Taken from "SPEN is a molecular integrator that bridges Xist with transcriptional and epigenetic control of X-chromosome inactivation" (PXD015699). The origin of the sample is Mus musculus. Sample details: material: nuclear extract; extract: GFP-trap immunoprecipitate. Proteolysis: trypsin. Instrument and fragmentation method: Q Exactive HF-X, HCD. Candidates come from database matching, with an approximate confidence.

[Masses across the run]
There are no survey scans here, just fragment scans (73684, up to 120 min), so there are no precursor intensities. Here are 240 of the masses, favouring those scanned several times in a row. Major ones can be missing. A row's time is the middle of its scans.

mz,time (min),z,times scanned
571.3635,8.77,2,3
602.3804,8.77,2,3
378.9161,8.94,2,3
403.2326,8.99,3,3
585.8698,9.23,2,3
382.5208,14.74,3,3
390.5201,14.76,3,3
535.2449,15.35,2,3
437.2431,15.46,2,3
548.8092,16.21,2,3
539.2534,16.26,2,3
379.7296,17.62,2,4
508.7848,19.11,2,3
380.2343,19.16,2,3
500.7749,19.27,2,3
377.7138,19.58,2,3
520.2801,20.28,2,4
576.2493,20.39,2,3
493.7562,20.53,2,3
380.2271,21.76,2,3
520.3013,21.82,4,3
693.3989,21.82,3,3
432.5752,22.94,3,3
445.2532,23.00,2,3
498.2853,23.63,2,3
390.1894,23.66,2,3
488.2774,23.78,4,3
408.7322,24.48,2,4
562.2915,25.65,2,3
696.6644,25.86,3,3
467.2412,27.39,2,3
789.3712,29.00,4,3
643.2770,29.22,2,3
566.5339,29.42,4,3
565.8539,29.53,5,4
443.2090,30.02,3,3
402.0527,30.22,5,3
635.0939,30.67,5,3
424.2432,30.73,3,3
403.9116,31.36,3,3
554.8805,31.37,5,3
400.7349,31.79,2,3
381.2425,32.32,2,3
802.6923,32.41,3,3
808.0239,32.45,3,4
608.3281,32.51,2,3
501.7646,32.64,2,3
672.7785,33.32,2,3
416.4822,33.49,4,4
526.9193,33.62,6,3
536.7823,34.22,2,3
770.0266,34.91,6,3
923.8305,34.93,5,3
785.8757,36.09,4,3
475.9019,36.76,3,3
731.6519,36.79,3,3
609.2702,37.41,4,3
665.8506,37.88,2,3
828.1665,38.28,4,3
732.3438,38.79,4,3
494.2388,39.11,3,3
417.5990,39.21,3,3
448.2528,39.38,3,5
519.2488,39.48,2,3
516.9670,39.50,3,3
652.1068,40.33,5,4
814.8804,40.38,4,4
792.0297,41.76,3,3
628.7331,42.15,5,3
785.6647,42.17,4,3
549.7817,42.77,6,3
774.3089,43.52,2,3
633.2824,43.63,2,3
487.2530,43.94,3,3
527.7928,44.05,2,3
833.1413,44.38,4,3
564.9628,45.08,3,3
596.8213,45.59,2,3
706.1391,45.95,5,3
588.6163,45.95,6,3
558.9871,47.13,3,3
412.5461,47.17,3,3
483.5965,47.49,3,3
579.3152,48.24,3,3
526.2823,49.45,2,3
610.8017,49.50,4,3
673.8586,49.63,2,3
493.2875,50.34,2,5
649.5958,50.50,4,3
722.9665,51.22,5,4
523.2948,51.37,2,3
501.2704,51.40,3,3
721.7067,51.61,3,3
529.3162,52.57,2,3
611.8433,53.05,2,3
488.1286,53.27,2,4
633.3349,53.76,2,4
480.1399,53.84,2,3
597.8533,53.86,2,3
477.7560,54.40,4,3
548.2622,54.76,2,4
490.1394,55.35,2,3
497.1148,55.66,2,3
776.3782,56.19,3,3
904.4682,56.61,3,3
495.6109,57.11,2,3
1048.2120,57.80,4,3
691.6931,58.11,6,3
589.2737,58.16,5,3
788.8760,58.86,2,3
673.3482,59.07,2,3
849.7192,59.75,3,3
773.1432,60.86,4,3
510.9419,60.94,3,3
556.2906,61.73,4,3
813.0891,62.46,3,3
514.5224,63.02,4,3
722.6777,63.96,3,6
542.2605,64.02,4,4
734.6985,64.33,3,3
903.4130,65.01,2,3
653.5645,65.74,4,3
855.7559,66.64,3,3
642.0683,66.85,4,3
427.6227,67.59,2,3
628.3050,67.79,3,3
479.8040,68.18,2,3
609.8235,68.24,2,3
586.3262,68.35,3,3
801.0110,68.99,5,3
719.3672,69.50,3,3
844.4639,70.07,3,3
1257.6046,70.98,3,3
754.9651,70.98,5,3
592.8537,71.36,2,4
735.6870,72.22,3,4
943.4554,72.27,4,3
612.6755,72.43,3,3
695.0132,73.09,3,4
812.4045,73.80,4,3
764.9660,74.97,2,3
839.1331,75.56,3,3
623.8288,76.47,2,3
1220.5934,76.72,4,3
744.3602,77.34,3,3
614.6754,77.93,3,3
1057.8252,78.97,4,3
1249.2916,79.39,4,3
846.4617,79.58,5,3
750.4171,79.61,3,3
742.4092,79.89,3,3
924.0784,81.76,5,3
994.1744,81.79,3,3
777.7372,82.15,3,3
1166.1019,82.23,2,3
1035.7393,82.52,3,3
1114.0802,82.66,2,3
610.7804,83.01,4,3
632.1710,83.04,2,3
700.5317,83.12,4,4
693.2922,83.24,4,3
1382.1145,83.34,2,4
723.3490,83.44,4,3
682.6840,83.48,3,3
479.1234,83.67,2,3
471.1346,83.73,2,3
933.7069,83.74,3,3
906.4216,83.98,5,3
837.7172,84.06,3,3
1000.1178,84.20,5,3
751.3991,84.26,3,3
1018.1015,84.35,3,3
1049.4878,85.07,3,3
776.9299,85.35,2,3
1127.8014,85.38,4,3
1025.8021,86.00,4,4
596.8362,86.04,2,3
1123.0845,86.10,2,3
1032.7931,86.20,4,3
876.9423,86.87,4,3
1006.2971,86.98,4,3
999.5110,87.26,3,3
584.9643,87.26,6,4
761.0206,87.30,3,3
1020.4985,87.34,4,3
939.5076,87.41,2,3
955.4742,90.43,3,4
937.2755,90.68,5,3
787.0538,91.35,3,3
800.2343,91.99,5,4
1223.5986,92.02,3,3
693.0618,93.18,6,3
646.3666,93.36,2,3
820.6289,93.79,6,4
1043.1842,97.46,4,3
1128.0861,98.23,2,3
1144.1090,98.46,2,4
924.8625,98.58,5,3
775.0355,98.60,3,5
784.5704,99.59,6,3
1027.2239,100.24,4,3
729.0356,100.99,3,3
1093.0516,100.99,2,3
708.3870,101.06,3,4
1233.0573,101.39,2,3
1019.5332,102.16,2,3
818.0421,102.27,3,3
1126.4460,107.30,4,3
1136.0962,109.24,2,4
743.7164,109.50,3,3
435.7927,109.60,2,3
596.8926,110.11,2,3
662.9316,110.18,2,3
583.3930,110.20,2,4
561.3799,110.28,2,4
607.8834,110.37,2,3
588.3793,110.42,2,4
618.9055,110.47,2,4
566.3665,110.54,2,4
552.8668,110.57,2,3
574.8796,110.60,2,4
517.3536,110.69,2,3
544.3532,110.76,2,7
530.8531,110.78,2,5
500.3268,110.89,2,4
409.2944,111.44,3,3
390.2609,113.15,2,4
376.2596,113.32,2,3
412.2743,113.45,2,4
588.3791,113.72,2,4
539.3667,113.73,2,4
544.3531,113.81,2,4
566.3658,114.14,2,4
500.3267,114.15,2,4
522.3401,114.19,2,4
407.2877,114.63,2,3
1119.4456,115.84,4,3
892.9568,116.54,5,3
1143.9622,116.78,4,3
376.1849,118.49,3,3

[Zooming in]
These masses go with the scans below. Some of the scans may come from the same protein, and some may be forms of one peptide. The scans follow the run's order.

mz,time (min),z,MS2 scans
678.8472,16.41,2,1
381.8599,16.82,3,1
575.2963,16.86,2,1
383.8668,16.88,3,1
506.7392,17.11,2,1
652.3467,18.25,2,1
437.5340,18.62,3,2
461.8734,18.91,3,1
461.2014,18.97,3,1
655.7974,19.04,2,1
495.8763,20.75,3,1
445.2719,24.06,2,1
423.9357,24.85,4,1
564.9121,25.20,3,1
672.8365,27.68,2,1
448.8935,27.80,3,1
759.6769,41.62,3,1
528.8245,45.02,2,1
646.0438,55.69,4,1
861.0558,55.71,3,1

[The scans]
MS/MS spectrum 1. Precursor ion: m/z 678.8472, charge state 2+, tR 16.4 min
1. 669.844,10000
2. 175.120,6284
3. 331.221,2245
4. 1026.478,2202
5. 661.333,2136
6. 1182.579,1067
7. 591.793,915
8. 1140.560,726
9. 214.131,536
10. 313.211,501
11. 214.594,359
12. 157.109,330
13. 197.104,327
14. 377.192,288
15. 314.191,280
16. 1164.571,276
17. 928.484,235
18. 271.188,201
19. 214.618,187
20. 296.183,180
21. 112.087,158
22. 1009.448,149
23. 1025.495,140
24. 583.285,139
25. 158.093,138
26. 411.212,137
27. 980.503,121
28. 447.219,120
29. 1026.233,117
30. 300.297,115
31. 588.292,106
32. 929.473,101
First choice: GRYPNHSVDRR [0.99]
From: Scaffold attachment factor B1 (Safb, D3YXK2)
Marked peaks: Imm-R-17 at 112.087, y1-18 at 157.109, y1-17 at 158.093, y1 at 175.120, b2-17 at 197.104, b2 at 214.131, y2-18 at 313.211, y2-17 at 314.191, y2 at 331.221, b3 at 377.192, b8-18^2+ at 447.219, b10-17^2+ at 583.285, b5 at 588.292, b10^2+ at 591.793, precursor-18^2+ at 669.844, y8 at 980.503, b9-17 at 1009.448, b9 at 1026.478, b10-18 at 1164.571, b10 at 1182.579

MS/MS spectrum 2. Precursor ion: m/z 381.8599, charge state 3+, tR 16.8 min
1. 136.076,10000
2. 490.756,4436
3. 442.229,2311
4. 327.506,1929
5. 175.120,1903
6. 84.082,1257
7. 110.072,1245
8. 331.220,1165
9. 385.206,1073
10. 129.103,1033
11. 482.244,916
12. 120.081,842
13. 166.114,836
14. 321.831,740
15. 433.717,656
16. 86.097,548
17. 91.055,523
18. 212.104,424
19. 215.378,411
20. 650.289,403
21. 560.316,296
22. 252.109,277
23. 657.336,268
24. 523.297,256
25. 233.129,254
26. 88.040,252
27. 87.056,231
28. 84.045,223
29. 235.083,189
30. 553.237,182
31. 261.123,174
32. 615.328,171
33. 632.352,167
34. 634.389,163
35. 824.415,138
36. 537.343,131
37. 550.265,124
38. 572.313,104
First choice: YPNHSVDRR [0.99]
From: Scaffold attachment factor B1 (Safb, D3YXK2)
Marked peaks: Imm-N at 87.056, Imm-D at 88.040, Imm-H at 110.072, Imm-Y at 136.076, y2^2+ at 166.114, y1 at 175.120, internal PN at 212.104, a2 at 233.129, internal NH at 252.109, b2 at 261.123, y8^3+ at 327.506, y2 at 331.220, y6^2+ at 385.206, y7-17^2+ at 433.717, y7^2+ at 442.229, y8-17^2+ at 482.244, y8^2+ at 490.756, y5-17 at 615.328, y5 at 632.352, internal PNHSVD at 650.289

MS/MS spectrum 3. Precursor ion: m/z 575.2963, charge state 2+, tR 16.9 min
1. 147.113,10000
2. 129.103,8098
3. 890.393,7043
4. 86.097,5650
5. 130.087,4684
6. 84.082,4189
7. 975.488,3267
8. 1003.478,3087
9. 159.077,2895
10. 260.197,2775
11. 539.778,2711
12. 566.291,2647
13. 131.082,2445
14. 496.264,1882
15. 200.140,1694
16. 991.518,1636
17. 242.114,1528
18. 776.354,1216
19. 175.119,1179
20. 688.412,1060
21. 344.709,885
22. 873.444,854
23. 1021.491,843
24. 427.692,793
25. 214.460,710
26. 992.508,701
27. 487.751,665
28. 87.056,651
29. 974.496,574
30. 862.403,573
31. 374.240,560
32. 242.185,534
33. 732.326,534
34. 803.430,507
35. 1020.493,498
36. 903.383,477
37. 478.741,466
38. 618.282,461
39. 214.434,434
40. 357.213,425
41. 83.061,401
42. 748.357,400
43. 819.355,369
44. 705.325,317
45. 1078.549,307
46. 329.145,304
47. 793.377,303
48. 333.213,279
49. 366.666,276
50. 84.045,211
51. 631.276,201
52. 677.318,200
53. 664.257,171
First choice: ASTSDRSANLK [0.99]
From: Scaffold attachment factor B1 (Safb, D3YXK2)
Marked peaks: Imm-K-17 at 84.082, Imm-L/I at 86.097, Imm-N at 87.056, y1-18 at 129.103, y1-17 at 130.087, a2 at 131.082, y1 at 147.113, b2 at 159.077, b3-18 at 242.114, y2-18 at 242.185, y2 at 260.197, b4-18 at 329.145, y6^2+ at 344.709, y3-17 at 357.213, y3 at 374.240, y9-17^2+ at 487.751, y9^2+ at 496.264, y10^2+ at 539.778, precursor-18^2+ at 566.291, b6 at 618.282, y6 at 688.412, a8 at 748.357, b8 at 776.354, y7 at 803.430, a9 at 862.403, y8-17 at 873.444, b9 at 890.393, y9-17 at 974.496, a10 at 975.488, y9 at 991.518, b10 at 1003.478, y10 at 1078.549

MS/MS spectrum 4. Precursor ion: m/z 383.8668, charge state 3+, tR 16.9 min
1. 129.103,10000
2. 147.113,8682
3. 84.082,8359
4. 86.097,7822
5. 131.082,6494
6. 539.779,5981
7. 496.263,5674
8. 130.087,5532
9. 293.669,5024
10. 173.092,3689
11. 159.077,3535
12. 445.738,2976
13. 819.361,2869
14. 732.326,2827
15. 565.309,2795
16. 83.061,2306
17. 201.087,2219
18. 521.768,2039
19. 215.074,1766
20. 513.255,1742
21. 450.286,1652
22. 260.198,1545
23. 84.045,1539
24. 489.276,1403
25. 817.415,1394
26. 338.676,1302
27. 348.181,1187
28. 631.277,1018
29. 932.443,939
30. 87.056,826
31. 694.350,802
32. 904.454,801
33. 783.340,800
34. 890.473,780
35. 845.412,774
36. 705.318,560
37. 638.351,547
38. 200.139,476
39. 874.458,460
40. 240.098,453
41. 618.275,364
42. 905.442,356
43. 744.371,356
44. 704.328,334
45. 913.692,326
The same neutral mass as scan 3, at another charge and at about the same time. Shared peaks include that scan's b2, y1, y2, y9^2+ and y10^2+.
First choice: ASTSDRSANLK [0.99]
From: Scaffold attachment factor B1 (Safb, D3YXK2)
Marked peaks: Imm-K-17 at 84.082, Imm-L/I at 86.097, Imm-N at 87.056, y1-18 at 129.103, y1-17 at 130.087, a2 at 131.082, y1 at 147.113, b2 at 159.077, y2 at 260.198, y8^2+ at 445.738, y9^2+ at 496.263, y10^2+ at 539.779, b7 at 705.318, y8 at 890.473

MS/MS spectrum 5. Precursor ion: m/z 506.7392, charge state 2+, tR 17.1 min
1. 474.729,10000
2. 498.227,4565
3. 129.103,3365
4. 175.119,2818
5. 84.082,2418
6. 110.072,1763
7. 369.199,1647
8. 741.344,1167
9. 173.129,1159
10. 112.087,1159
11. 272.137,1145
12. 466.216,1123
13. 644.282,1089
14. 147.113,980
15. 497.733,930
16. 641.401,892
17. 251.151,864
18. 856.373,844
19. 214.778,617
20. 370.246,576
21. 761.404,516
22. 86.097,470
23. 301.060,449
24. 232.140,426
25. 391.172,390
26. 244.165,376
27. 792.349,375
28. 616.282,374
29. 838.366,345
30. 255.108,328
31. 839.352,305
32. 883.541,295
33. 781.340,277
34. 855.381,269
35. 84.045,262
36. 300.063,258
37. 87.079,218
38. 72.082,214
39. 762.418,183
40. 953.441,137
First choice: RDWGEHGR [0.99]
From: Scaffold attachment factor B1 (Safb, D3YXK2)
Marked peaks: Imm-E-18 at 84.045, Imm-H at 110.072, Imm-R-17 at 112.087, y1 at 175.119, y2 at 232.140, b2-17 at 255.108, b2 at 272.137, y3 at 369.199, b6^2+ at 391.172, precursor-18^2+ at 497.733, precursor-17^2+ at 498.227, a5 at 616.282, b5 at 644.282, y6 at 741.344, b6 at 781.340, b7 at 838.366, y7-17 at 839.352, y7 at 856.373

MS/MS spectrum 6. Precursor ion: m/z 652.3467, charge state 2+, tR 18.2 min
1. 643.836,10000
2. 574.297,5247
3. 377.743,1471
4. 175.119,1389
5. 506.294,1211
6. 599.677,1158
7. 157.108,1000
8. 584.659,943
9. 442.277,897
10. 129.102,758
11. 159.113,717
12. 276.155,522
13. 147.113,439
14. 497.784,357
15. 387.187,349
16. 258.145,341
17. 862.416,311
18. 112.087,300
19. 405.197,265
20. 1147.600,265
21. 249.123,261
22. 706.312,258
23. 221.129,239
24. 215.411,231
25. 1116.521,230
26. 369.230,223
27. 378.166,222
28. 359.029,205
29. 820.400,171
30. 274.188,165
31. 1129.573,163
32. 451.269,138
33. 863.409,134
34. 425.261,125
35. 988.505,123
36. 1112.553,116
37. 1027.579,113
First choice: YEQERRPAVR [0.99]
From: Scaffold attachment factor B1 (Safb, D3YXK2)
Marked peaks: Imm-R-17 at 112.087, y1-18 at 157.108, y1 at 175.119, y2 at 274.188, y6-17^2+ at 369.230, y6^2+ at 377.743, y4 at 442.277, y8-17^2+ at 497.784, y8^2+ at 506.294, precursor-17^2+ at 643.836, b5 at 706.312, b6 at 862.416, b9-17 at 1112.553, b9 at 1129.573

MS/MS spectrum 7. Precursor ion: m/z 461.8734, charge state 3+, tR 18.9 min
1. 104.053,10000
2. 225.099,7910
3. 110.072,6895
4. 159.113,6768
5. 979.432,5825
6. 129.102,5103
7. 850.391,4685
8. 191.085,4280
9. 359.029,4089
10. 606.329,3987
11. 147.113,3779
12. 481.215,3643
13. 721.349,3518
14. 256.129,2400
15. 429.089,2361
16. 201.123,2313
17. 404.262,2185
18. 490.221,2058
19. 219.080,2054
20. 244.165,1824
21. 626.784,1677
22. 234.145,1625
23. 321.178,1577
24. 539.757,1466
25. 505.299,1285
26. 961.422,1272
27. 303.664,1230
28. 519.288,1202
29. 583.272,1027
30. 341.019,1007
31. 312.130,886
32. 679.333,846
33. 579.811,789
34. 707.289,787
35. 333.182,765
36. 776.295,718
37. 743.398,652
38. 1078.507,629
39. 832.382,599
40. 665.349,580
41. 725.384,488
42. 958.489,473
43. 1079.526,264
First choice: MSSVEEDSDTKR [0.99]
From: Scaffold attachment factor B1 (Safb, D3YXK2)
Marked peaks: Imm-M at 104.053, a2 at 191.085, b2 at 219.080, y5^2+ at 303.664, y3 at 404.262, y8-18^2+ at 481.215, y8^2+ at 490.221, y4 at 519.288, y9^2+ at 539.757, y10^2+ at 583.272, y5 at 606.329, y11^2+ at 626.784, y6 at 721.349, y7-18 at 832.382, y7 at 850.391, y8-18 at 961.422, y8 at 979.432, y9 at 1078.507

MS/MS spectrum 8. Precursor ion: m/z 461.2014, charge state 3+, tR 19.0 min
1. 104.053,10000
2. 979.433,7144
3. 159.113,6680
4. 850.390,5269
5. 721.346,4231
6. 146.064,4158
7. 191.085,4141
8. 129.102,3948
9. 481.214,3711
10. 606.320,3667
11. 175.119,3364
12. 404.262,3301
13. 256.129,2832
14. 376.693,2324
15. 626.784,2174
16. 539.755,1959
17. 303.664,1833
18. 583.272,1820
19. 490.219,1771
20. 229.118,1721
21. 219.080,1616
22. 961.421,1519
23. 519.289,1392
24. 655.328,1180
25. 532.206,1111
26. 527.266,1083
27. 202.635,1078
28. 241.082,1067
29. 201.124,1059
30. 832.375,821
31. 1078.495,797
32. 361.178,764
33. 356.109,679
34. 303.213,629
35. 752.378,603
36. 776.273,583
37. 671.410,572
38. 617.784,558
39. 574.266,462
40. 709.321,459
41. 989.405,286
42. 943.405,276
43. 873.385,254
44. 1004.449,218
Relative to scan 7, the neutral mass is about 2.02 Da lighter. Shared peaks include that scan's y5^2+, y6, y7, y8, y8^2+, y9, y9^2+ and y10^2+.
First choice: M[+15.9949]S[-18.0106]SVEEDSDTKR [0.65] or M[+15.9949]SS[-18.0106]VEEDSDTKR [0.25]
From: Scaffold attachment factor B1 (Safb, D3YXK2)
Marked peaks (best match): Imm-M at 104.053, y1 at 175.119, internal VE-28 at 201.124, y3^2+ at 202.635, internal VE at 229.118, internal S[-18.0106]SV at 256.129, y2 at 303.213, y5^2+ at 303.664, y6^2+ at 361.178, y3 at 404.262, y8-18^2+ at 481.214, y8^2+ at 490.219, y4 at 519.289, b5 at 532.206, y9^2+ at 539.755, y10-18^2+ at 574.266, y10^2+ at 583.272, y5 at 606.320, y11^2+ at 617.784, y6 at 721.346, b7 at 776.273, y7-18 at 832.375, y7 at 850.390, y8-18 at 961.421, y8 at 979.433, y9 at 1078.495

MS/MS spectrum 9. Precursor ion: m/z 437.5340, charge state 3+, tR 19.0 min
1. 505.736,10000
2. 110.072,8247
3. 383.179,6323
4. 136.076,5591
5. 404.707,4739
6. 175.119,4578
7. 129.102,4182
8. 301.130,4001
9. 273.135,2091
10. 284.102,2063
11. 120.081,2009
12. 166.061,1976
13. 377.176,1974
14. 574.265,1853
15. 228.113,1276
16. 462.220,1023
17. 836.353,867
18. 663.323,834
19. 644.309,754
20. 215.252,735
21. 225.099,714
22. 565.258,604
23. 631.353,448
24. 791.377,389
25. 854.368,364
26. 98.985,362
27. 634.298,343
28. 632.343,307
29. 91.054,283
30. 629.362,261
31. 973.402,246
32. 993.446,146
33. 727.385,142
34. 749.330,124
First choice: YHSDFSRQDR [0.99]
From: Scaffold attachment factor B1 (Safb, D3YXK2)
Marked peaks: Imm-H at 110.072, Imm-F at 120.081, Imm-Y at 136.076, y1 at 175.119, internal HS at 225.099, a2 at 273.135, b2 at 301.130, y9^3+ at 383.179, y6^2+ at 404.707, y7^2+ at 462.220, y8^2+ at 505.736, y9-18^2+ at 565.258, y9^2+ at 574.265, y5-17 at 644.309, y6-17 at 791.377, y8-17 at 993.446

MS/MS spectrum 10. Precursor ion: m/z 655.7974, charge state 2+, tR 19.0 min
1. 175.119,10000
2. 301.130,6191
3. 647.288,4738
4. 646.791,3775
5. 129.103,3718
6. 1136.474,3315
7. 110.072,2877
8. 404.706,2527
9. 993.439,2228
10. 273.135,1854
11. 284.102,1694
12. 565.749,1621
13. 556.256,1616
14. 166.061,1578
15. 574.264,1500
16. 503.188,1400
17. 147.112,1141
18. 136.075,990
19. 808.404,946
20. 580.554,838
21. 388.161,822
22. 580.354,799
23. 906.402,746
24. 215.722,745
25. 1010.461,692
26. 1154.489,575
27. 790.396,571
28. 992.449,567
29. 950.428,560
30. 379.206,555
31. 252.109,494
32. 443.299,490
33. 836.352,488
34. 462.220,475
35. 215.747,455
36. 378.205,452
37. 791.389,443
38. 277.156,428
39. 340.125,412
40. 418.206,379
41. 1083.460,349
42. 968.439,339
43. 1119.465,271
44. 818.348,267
Same neutral mass as scan 9, in a different charge state and at about the same time. Recurring here: that scan's b2, y1, y6^2+, y7^2+ and y9^2+.
First choice: YHSDFSRQDR [0.99]
From: Scaffold attachment factor B1 (Safb, D3YXK2)
Marked peaks: Imm-H at 110.072, Imm-Y at 136.075, y1 at 175.119, a2 at 273.135, b2 at 301.130, internal HSD at 340.125, b3 at 388.161, y6^2+ at 404.706, y3 at 418.206, y7^2+ at 462.220, b4 at 503.188, y9-17^2+ at 565.749, y9^2+ at 574.264, precursor-18^2+ at 646.791, precursor-17^2+ at 647.288, y6-18 at 790.396, y6 at 808.404, y7-17 at 906.402, y8-18 at 992.449, y8-17 at 993.439, y8 at 1010.461, b9 at 1136.474

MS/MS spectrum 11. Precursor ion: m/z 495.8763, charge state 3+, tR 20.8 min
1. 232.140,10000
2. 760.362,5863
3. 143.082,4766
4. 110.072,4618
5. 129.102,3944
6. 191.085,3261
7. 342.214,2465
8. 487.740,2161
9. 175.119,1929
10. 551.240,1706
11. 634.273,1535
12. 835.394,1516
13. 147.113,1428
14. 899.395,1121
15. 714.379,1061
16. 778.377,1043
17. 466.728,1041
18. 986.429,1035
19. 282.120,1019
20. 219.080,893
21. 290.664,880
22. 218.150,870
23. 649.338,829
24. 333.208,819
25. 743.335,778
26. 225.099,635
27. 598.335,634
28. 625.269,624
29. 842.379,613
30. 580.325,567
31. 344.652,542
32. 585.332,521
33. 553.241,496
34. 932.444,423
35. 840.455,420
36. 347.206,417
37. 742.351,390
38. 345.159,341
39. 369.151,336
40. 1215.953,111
First choice: SMSGHSGPGHMMNR [0.99]
From: Scaffold attachment factor B1 (Safb, D3YXK2)
Marked peaks: Imm-H at 110.072, y1 at 175.119, a2 at 191.085, b2 at 219.080, internal SGH at 282.120, y5^2+ at 344.652, internal SGHS at 369.151, y4 at 551.240, y10-18^2+ at 553.241, y12-18^2+ at 625.269, y12^2+ at 634.273, y7 at 842.379, y8 at 899.395, y9 at 986.429

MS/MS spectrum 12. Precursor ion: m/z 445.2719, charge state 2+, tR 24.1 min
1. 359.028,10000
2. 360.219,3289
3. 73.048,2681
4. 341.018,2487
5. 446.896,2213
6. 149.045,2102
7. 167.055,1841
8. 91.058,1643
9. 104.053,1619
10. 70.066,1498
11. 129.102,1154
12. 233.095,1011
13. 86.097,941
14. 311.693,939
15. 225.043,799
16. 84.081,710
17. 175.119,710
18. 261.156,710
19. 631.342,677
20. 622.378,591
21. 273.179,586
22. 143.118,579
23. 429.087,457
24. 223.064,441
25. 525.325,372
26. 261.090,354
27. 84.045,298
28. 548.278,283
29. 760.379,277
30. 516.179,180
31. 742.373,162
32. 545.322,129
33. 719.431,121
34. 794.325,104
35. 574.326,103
First choice: GLPPPPRR [0.95]
From: Scaffold attachment factor B1 (Safb, D3YXK2) (or a close relative)
Marked peaks: Imm-P at 70.066, Imm-L/I at 86.097, a2 at 143.118, y1 at 175.119, y5^2+ at 311.693, y6^2+ at 360.219, y4 at 525.325, internal PPPPR at 545.322, y5 at 622.378, y6 at 719.431

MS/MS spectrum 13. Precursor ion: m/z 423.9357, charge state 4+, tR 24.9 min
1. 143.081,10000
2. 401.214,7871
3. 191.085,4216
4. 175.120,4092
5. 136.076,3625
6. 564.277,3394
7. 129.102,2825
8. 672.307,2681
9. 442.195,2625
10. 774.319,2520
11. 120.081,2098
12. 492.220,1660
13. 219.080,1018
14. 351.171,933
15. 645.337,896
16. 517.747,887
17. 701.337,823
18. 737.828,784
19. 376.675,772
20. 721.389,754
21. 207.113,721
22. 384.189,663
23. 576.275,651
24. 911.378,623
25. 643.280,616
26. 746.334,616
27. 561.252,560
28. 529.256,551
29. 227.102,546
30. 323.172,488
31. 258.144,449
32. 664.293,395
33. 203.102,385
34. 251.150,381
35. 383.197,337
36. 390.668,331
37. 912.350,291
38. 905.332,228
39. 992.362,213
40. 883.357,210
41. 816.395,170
First choice: SMMGDREGQHYPER [0.90]
From: Scaffold attachment factor B1 (Safb, D3YXK2)
Marked peaks: Imm-Y at 136.076, y1 at 175.120, a2 at 191.085, b2 at 219.080, internal PE at 227.102, y5^2+ at 351.171, y3-17 at 384.189, y3 at 401.214, y12^3+ at 492.220, y4 at 564.277, y11^2+ at 672.307, y5 at 701.337, y12^2+ at 737.828

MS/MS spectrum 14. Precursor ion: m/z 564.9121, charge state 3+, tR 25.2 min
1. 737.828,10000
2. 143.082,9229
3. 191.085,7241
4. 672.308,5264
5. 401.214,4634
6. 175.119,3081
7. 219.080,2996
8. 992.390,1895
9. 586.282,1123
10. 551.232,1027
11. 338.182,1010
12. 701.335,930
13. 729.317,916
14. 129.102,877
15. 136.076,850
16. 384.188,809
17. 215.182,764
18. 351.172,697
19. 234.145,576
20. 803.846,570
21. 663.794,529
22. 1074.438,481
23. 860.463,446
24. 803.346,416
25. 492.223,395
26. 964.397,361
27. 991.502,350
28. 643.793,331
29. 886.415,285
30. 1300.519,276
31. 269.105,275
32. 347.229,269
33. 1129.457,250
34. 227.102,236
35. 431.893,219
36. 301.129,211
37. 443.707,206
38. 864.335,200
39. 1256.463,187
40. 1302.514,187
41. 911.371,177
Same neutral mass as scan 13, at another charge and at about the same time. Shared peaks include that scan's b2, y1, y3, y5, y5^2+, y11^2+, y12^2+ and y12^3+.
First choice: SMMGDREGQHYPER [0.99]
From: Scaffold attachment factor B1 (Safb, D3YXK2)
Marked peaks: Imm-Y at 136.076, y1 at 175.119, a2 at 191.085, b2 at 219.080, internal PE at 227.102, internal HY at 301.129, y5^2+ at 351.172, y3-17 at 384.188, y3 at 401.214, y7^2+ at 443.707, y12^3+ at 492.223, y9^2+ at 586.282, y10^2+ at 643.793, y11-17^2+ at 663.794, y11^2+ at 672.308, y5 at 701.335, y12-17^2+ at 729.317, y12^2+ at 737.828, y13^2+ at 803.346, y13^2+ M+1 at 803.846, b8 at 864.335, y7 at 886.415, a9 at 964.397, b9 at 992.390, b10 at 1129.457

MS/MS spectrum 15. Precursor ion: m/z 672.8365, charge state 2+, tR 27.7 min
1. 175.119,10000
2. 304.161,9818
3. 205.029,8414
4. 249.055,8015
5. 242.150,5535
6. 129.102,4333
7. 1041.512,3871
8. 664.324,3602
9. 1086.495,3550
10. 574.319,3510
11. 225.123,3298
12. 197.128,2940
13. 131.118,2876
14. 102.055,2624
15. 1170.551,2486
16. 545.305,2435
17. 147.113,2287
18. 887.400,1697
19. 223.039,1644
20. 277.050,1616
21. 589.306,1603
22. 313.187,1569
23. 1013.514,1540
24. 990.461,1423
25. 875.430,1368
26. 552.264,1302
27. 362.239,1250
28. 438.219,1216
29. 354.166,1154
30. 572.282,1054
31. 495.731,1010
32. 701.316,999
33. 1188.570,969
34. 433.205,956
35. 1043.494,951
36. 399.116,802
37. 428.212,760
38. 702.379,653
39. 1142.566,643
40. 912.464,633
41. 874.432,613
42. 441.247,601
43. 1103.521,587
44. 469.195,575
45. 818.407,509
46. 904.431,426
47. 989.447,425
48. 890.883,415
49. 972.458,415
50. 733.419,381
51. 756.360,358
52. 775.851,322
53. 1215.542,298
First choice: LQAQWEREER [0.99]
From: Scaffold attachment factor B1 (Safb, D3YXK2)
Marked peaks: Imm-E at 102.055, y1 at 175.119, b2-17 at 225.123, b2 at 242.150, y2 at 304.161, b3 at 313.187, y3 at 433.205, b4 at 441.247, y8^2+ at 552.264, y4-17 at 572.282, y4 at 589.306, precursor-17^2+ at 664.324, y5-17 at 701.316, b6 at 756.360, y6-17 at 887.400, y6 at 904.431, b7 at 912.464, a8 at 1013.514, b8 at 1041.512, y8-17 at 1086.495, y8 at 1103.521, a9 at 1142.566, b9 at 1170.551

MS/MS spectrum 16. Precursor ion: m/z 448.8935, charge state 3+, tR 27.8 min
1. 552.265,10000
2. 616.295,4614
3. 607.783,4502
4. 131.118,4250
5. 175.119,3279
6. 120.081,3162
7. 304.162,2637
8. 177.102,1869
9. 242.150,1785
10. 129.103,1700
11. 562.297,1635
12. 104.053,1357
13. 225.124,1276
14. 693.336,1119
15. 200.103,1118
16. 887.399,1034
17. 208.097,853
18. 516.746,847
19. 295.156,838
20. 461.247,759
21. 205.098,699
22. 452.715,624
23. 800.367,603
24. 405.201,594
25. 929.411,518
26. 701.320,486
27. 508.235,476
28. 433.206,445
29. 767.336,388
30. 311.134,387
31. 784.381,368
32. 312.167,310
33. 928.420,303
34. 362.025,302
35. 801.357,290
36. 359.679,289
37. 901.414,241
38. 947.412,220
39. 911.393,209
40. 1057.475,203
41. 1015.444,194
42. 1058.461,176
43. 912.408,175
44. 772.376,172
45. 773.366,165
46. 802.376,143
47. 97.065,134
The same neutral mass as scan 15, at another charge and at about the same time. Shared peaks include scan 15's b2, y1, y2, y3 and y8^2+.
First choice: LQAQWEREER [0.99]
From: Scaffold attachment factor B1 (Safb, D3YXK2)
Marked peaks: y1 at 175.119, internal QA at 200.103, b2-17 at 225.124, b2 at 242.150, y4^2+ at 295.156, y2 at 304.162, y5^2+ at 359.679, y3 at 433.206, y6^2+ at 452.715, y7-17^2+ at 508.235, y7^2+ at 516.746, y8^2+ at 552.265, y9-17^2+ at 607.783, y9^2+ at 616.295, y5-17 at 701.320, y6-17 at 887.399

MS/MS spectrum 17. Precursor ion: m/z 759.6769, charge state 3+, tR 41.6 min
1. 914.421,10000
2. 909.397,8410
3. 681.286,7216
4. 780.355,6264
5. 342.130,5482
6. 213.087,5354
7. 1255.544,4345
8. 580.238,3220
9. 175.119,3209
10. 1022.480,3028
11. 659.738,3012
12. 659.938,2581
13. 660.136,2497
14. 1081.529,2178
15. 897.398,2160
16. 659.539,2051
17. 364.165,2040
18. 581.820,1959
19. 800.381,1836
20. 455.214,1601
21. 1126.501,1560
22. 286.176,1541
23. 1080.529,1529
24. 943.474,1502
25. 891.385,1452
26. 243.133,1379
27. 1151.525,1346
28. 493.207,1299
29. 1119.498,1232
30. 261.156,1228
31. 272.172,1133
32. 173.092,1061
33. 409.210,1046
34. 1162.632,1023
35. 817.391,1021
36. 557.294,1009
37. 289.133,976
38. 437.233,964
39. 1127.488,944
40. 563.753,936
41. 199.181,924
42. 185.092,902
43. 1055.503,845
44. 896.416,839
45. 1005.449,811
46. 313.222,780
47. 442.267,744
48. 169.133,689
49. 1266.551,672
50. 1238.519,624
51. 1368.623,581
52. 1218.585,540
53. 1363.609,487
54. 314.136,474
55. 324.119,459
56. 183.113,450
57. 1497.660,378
First choice: KAIEDEGGNPDEIEVTSECNK [0.99]
From: Scaffold attachment factor B1 (Safb, D3YXK2)
Marked peaks: b2-17 at 183.113, internal PD-28 at 185.092, internal PD at 213.087, internal IE at 243.133, y2 at 261.156, b3 at 313.222, internal PDE-18 at 324.119, internal PDE at 342.130, y3 at 364.165, b4 at 442.267, internal PDEI at 455.214, y4 at 493.207, b5 at 557.294, b11^2+ at 563.753, y5 at 580.238, y6 at 681.286, y7 at 780.355, b8 at 800.381, y8-18 at 891.385, b9-18 at 896.416, b9-17 at 897.398, y8 at 909.397, b9 at 914.421, y9-17 at 1005.449, y9 at 1022.480, b11 at 1126.501, y10 at 1151.525, b12-17 at 1238.519, b12 at 1255.544, y11 at 1266.551, y12 at 1363.609, b13 at 1368.623, b14 at 1497.660

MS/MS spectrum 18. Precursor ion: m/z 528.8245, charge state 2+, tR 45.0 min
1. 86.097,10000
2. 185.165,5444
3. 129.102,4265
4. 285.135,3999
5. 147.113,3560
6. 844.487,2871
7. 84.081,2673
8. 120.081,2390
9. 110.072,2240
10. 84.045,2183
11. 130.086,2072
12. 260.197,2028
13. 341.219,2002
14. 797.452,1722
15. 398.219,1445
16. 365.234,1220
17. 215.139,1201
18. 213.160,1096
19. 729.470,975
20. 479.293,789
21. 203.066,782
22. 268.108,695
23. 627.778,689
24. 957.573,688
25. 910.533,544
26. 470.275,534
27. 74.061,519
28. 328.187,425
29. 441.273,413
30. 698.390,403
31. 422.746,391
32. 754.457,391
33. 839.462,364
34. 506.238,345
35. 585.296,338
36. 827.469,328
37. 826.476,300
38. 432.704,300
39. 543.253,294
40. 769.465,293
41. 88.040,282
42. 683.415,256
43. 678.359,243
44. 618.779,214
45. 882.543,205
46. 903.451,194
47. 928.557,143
First choice: VIDLRAELK [0.99]
From: Scaffold attachment factor B1 (Safb, D3YXK2) (or a close relative)
Marked peaks: Imm-E-18 at 84.045, Imm-K-17 at 84.081, Imm-L/I at 86.097, Imm-D at 88.040, y1-18 at 129.102, y1-17 at 130.086, y1 at 147.113, a2 at 185.165, b2 at 213.160, y2 at 260.197, b3 at 328.187, y6^2+ at 365.234, y7^2+ at 422.746, b4 at 441.273, internal LRAE at 470.275, y8^2+ at 479.293, b7 at 797.452, y7-18 at 826.476, y7-17 at 827.469, y7 at 844.487, a8 at 882.543, b8 at 910.533, y8 at 957.573

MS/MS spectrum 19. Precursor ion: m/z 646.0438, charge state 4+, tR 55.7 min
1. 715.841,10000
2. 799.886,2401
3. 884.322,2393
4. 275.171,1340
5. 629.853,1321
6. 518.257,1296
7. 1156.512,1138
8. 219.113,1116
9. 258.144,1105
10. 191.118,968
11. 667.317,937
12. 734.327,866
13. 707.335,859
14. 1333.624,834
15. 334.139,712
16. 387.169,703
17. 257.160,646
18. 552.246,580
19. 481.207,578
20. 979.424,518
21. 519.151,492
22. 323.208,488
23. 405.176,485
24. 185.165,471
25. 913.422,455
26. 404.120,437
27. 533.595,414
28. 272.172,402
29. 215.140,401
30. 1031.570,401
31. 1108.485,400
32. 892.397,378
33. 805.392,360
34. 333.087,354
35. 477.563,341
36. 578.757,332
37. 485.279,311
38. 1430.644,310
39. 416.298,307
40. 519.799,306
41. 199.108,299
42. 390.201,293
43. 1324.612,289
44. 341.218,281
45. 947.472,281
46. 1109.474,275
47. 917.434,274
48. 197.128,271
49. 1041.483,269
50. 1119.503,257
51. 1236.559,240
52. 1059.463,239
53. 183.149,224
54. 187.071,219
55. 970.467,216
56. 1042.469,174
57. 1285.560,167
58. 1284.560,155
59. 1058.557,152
First choice: FAFDACNDVPAPPKESSASEGADQK [0.99]
From: Scaffold attachment factor B1 (Safb, D3YXK2) (or a close relative)
Marked peaks: internal DA at 187.071, a2 at 191.118, internal VP at 197.128, b2 at 219.113, y2-18 at 257.160, y2-17 at 258.144, y2 at 275.171, internal PPK at 323.208, internal CND at 333.087, internal AFD at 334.139, y3 at 390.201, internal AFDA at 405.176, y14^3+ at 477.563, b4 at 481.207, y5 at 518.257, y16^3+ at 533.595, b5 at 552.246, y13^2+ at 667.317, y14-17^2+ at 707.335, y14^2+ at 715.841, y7 at 734.327, y16^2+ at 799.886, b8 at 884.322, y9 at 892.397, y10 at 979.424, y21-17^2+ at 1042.469, y11 at 1108.485, y12 at 1236.559, y13 at 1333.624

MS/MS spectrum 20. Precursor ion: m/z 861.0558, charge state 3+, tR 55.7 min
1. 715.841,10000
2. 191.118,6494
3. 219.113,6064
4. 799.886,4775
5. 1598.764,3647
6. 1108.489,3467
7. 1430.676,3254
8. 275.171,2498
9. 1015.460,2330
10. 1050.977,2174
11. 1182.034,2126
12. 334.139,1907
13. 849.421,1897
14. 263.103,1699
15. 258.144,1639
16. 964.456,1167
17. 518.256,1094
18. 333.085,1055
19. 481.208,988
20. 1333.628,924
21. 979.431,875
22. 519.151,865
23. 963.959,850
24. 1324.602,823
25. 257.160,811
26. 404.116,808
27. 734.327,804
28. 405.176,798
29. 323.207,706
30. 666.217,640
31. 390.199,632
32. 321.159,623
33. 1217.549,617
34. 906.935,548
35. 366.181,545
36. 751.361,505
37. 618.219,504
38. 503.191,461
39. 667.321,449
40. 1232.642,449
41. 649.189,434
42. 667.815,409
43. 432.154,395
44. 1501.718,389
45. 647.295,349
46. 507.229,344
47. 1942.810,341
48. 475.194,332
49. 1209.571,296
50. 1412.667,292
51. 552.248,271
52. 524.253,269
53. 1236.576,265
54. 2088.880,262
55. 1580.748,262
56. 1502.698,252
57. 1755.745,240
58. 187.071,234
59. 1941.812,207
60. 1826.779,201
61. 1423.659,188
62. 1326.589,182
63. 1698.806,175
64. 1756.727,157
The same neutral mass as scan 19, in a different charge state and at about the same time. Recurring here: that scan's y5, y7, y10, y12, y13, y13^2+, y14^2+ and y16^2+.
First choice: FAFDACNDVPAPPKESSASEGADQK [0.99]
From: Scaffold attachment factor B1 (Safb, D3YXK2) (or a close relative)
Marked peaks: internal DA at 187.071, a2 at 191.118, b2 at 219.113, y2-18 at 257.160, y2-17 at 258.144, internal FD at 263.103, y2 at 275.171, internal PPK at 323.207, internal CND at 333.085, internal AFD at 334.139, b3 at 366.181, y3 at 390.199, internal AFDA at 405.176, internal CNDV at 432.154, b4 at 481.208, y5 at 518.256, a5 at 524.253, b5 at 552.248, y6 at 647.295, y13^2+ at 667.321, y14^2+ at 715.841, y7 at 734.327, y15^2+ at 751.361, y16^2+ at 799.886, y17^2+ at 849.421, y18^2+ at 906.935, y19^2+ at 963.959, y19^2+ M+1 at 964.456, y10 at 979.431, y20^2+ at 1015.460, y21^2+ at 1050.977, y23^2+ at 1182.034, y24^2+ at 1217.549, y12 at 1236.576, y13 at 1333.628, y14-18 at 1412.667, y14 at 1430.676, y15 at 1501.718, y16-18 at 1580.748, y16 at 1598.764

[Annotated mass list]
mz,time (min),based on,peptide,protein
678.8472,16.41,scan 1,GRYPNHSVDRR,Safb
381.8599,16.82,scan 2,YPNHSVDRR,Safb
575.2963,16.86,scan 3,ASTSDRSANLK,Safb
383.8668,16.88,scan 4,ASTSDRSANLK,Safb
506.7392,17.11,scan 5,RDWGEHGR,Safb
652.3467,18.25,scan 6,YEQERRPAVR,Safb
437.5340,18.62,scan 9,YHSDFSRQDR,Safb
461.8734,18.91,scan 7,MSSVEEDSDTKR,Safb
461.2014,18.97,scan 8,M[+15.9949]S[-18.0106]SVEEDSDTKR (site uncertain),Safb
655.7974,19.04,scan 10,YHSDFSRQDR,Safb
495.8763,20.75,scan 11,SMSGHSGPGHMMNR,Safb
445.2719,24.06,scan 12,GLPPPPRR,Safb (or a close relative)
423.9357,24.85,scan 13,SMMGDREGQHYPER,Safb
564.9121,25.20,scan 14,SMMGDREGQHYPER,Safb
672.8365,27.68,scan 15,LQAQWEREER,Safb
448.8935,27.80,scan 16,LQAQWEREER,Safb
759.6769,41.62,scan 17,KAIEDEGGNPDEIEVTSECNK,Safb
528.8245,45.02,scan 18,VIDLRAELK,Safb (or a close relative)
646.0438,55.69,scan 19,FAFDACNDVPAPPKESSASEGADQK,Safb (or a close relative)
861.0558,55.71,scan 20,FAFDACNDVPAPPKESSASEGADQK,Safb (or a close relative)

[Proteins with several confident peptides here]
- Scans 1, 2, 3, 4, 5, 6, 7, 8, 9, 10, 11, 12, 13, 14, 15, 16, 17, 18, 19 and 20: 14 peptides of Scaffold attachment factor B1 (Safb, D3YXK2). These scans cover residues 36-44, 63-83, 379-415, 526-536, 654-663, 723-732, 758-767, 777-787, 792-805, 833-847 and 877-890 of its 937 residues. 3 of the peptides could also come from a close relative.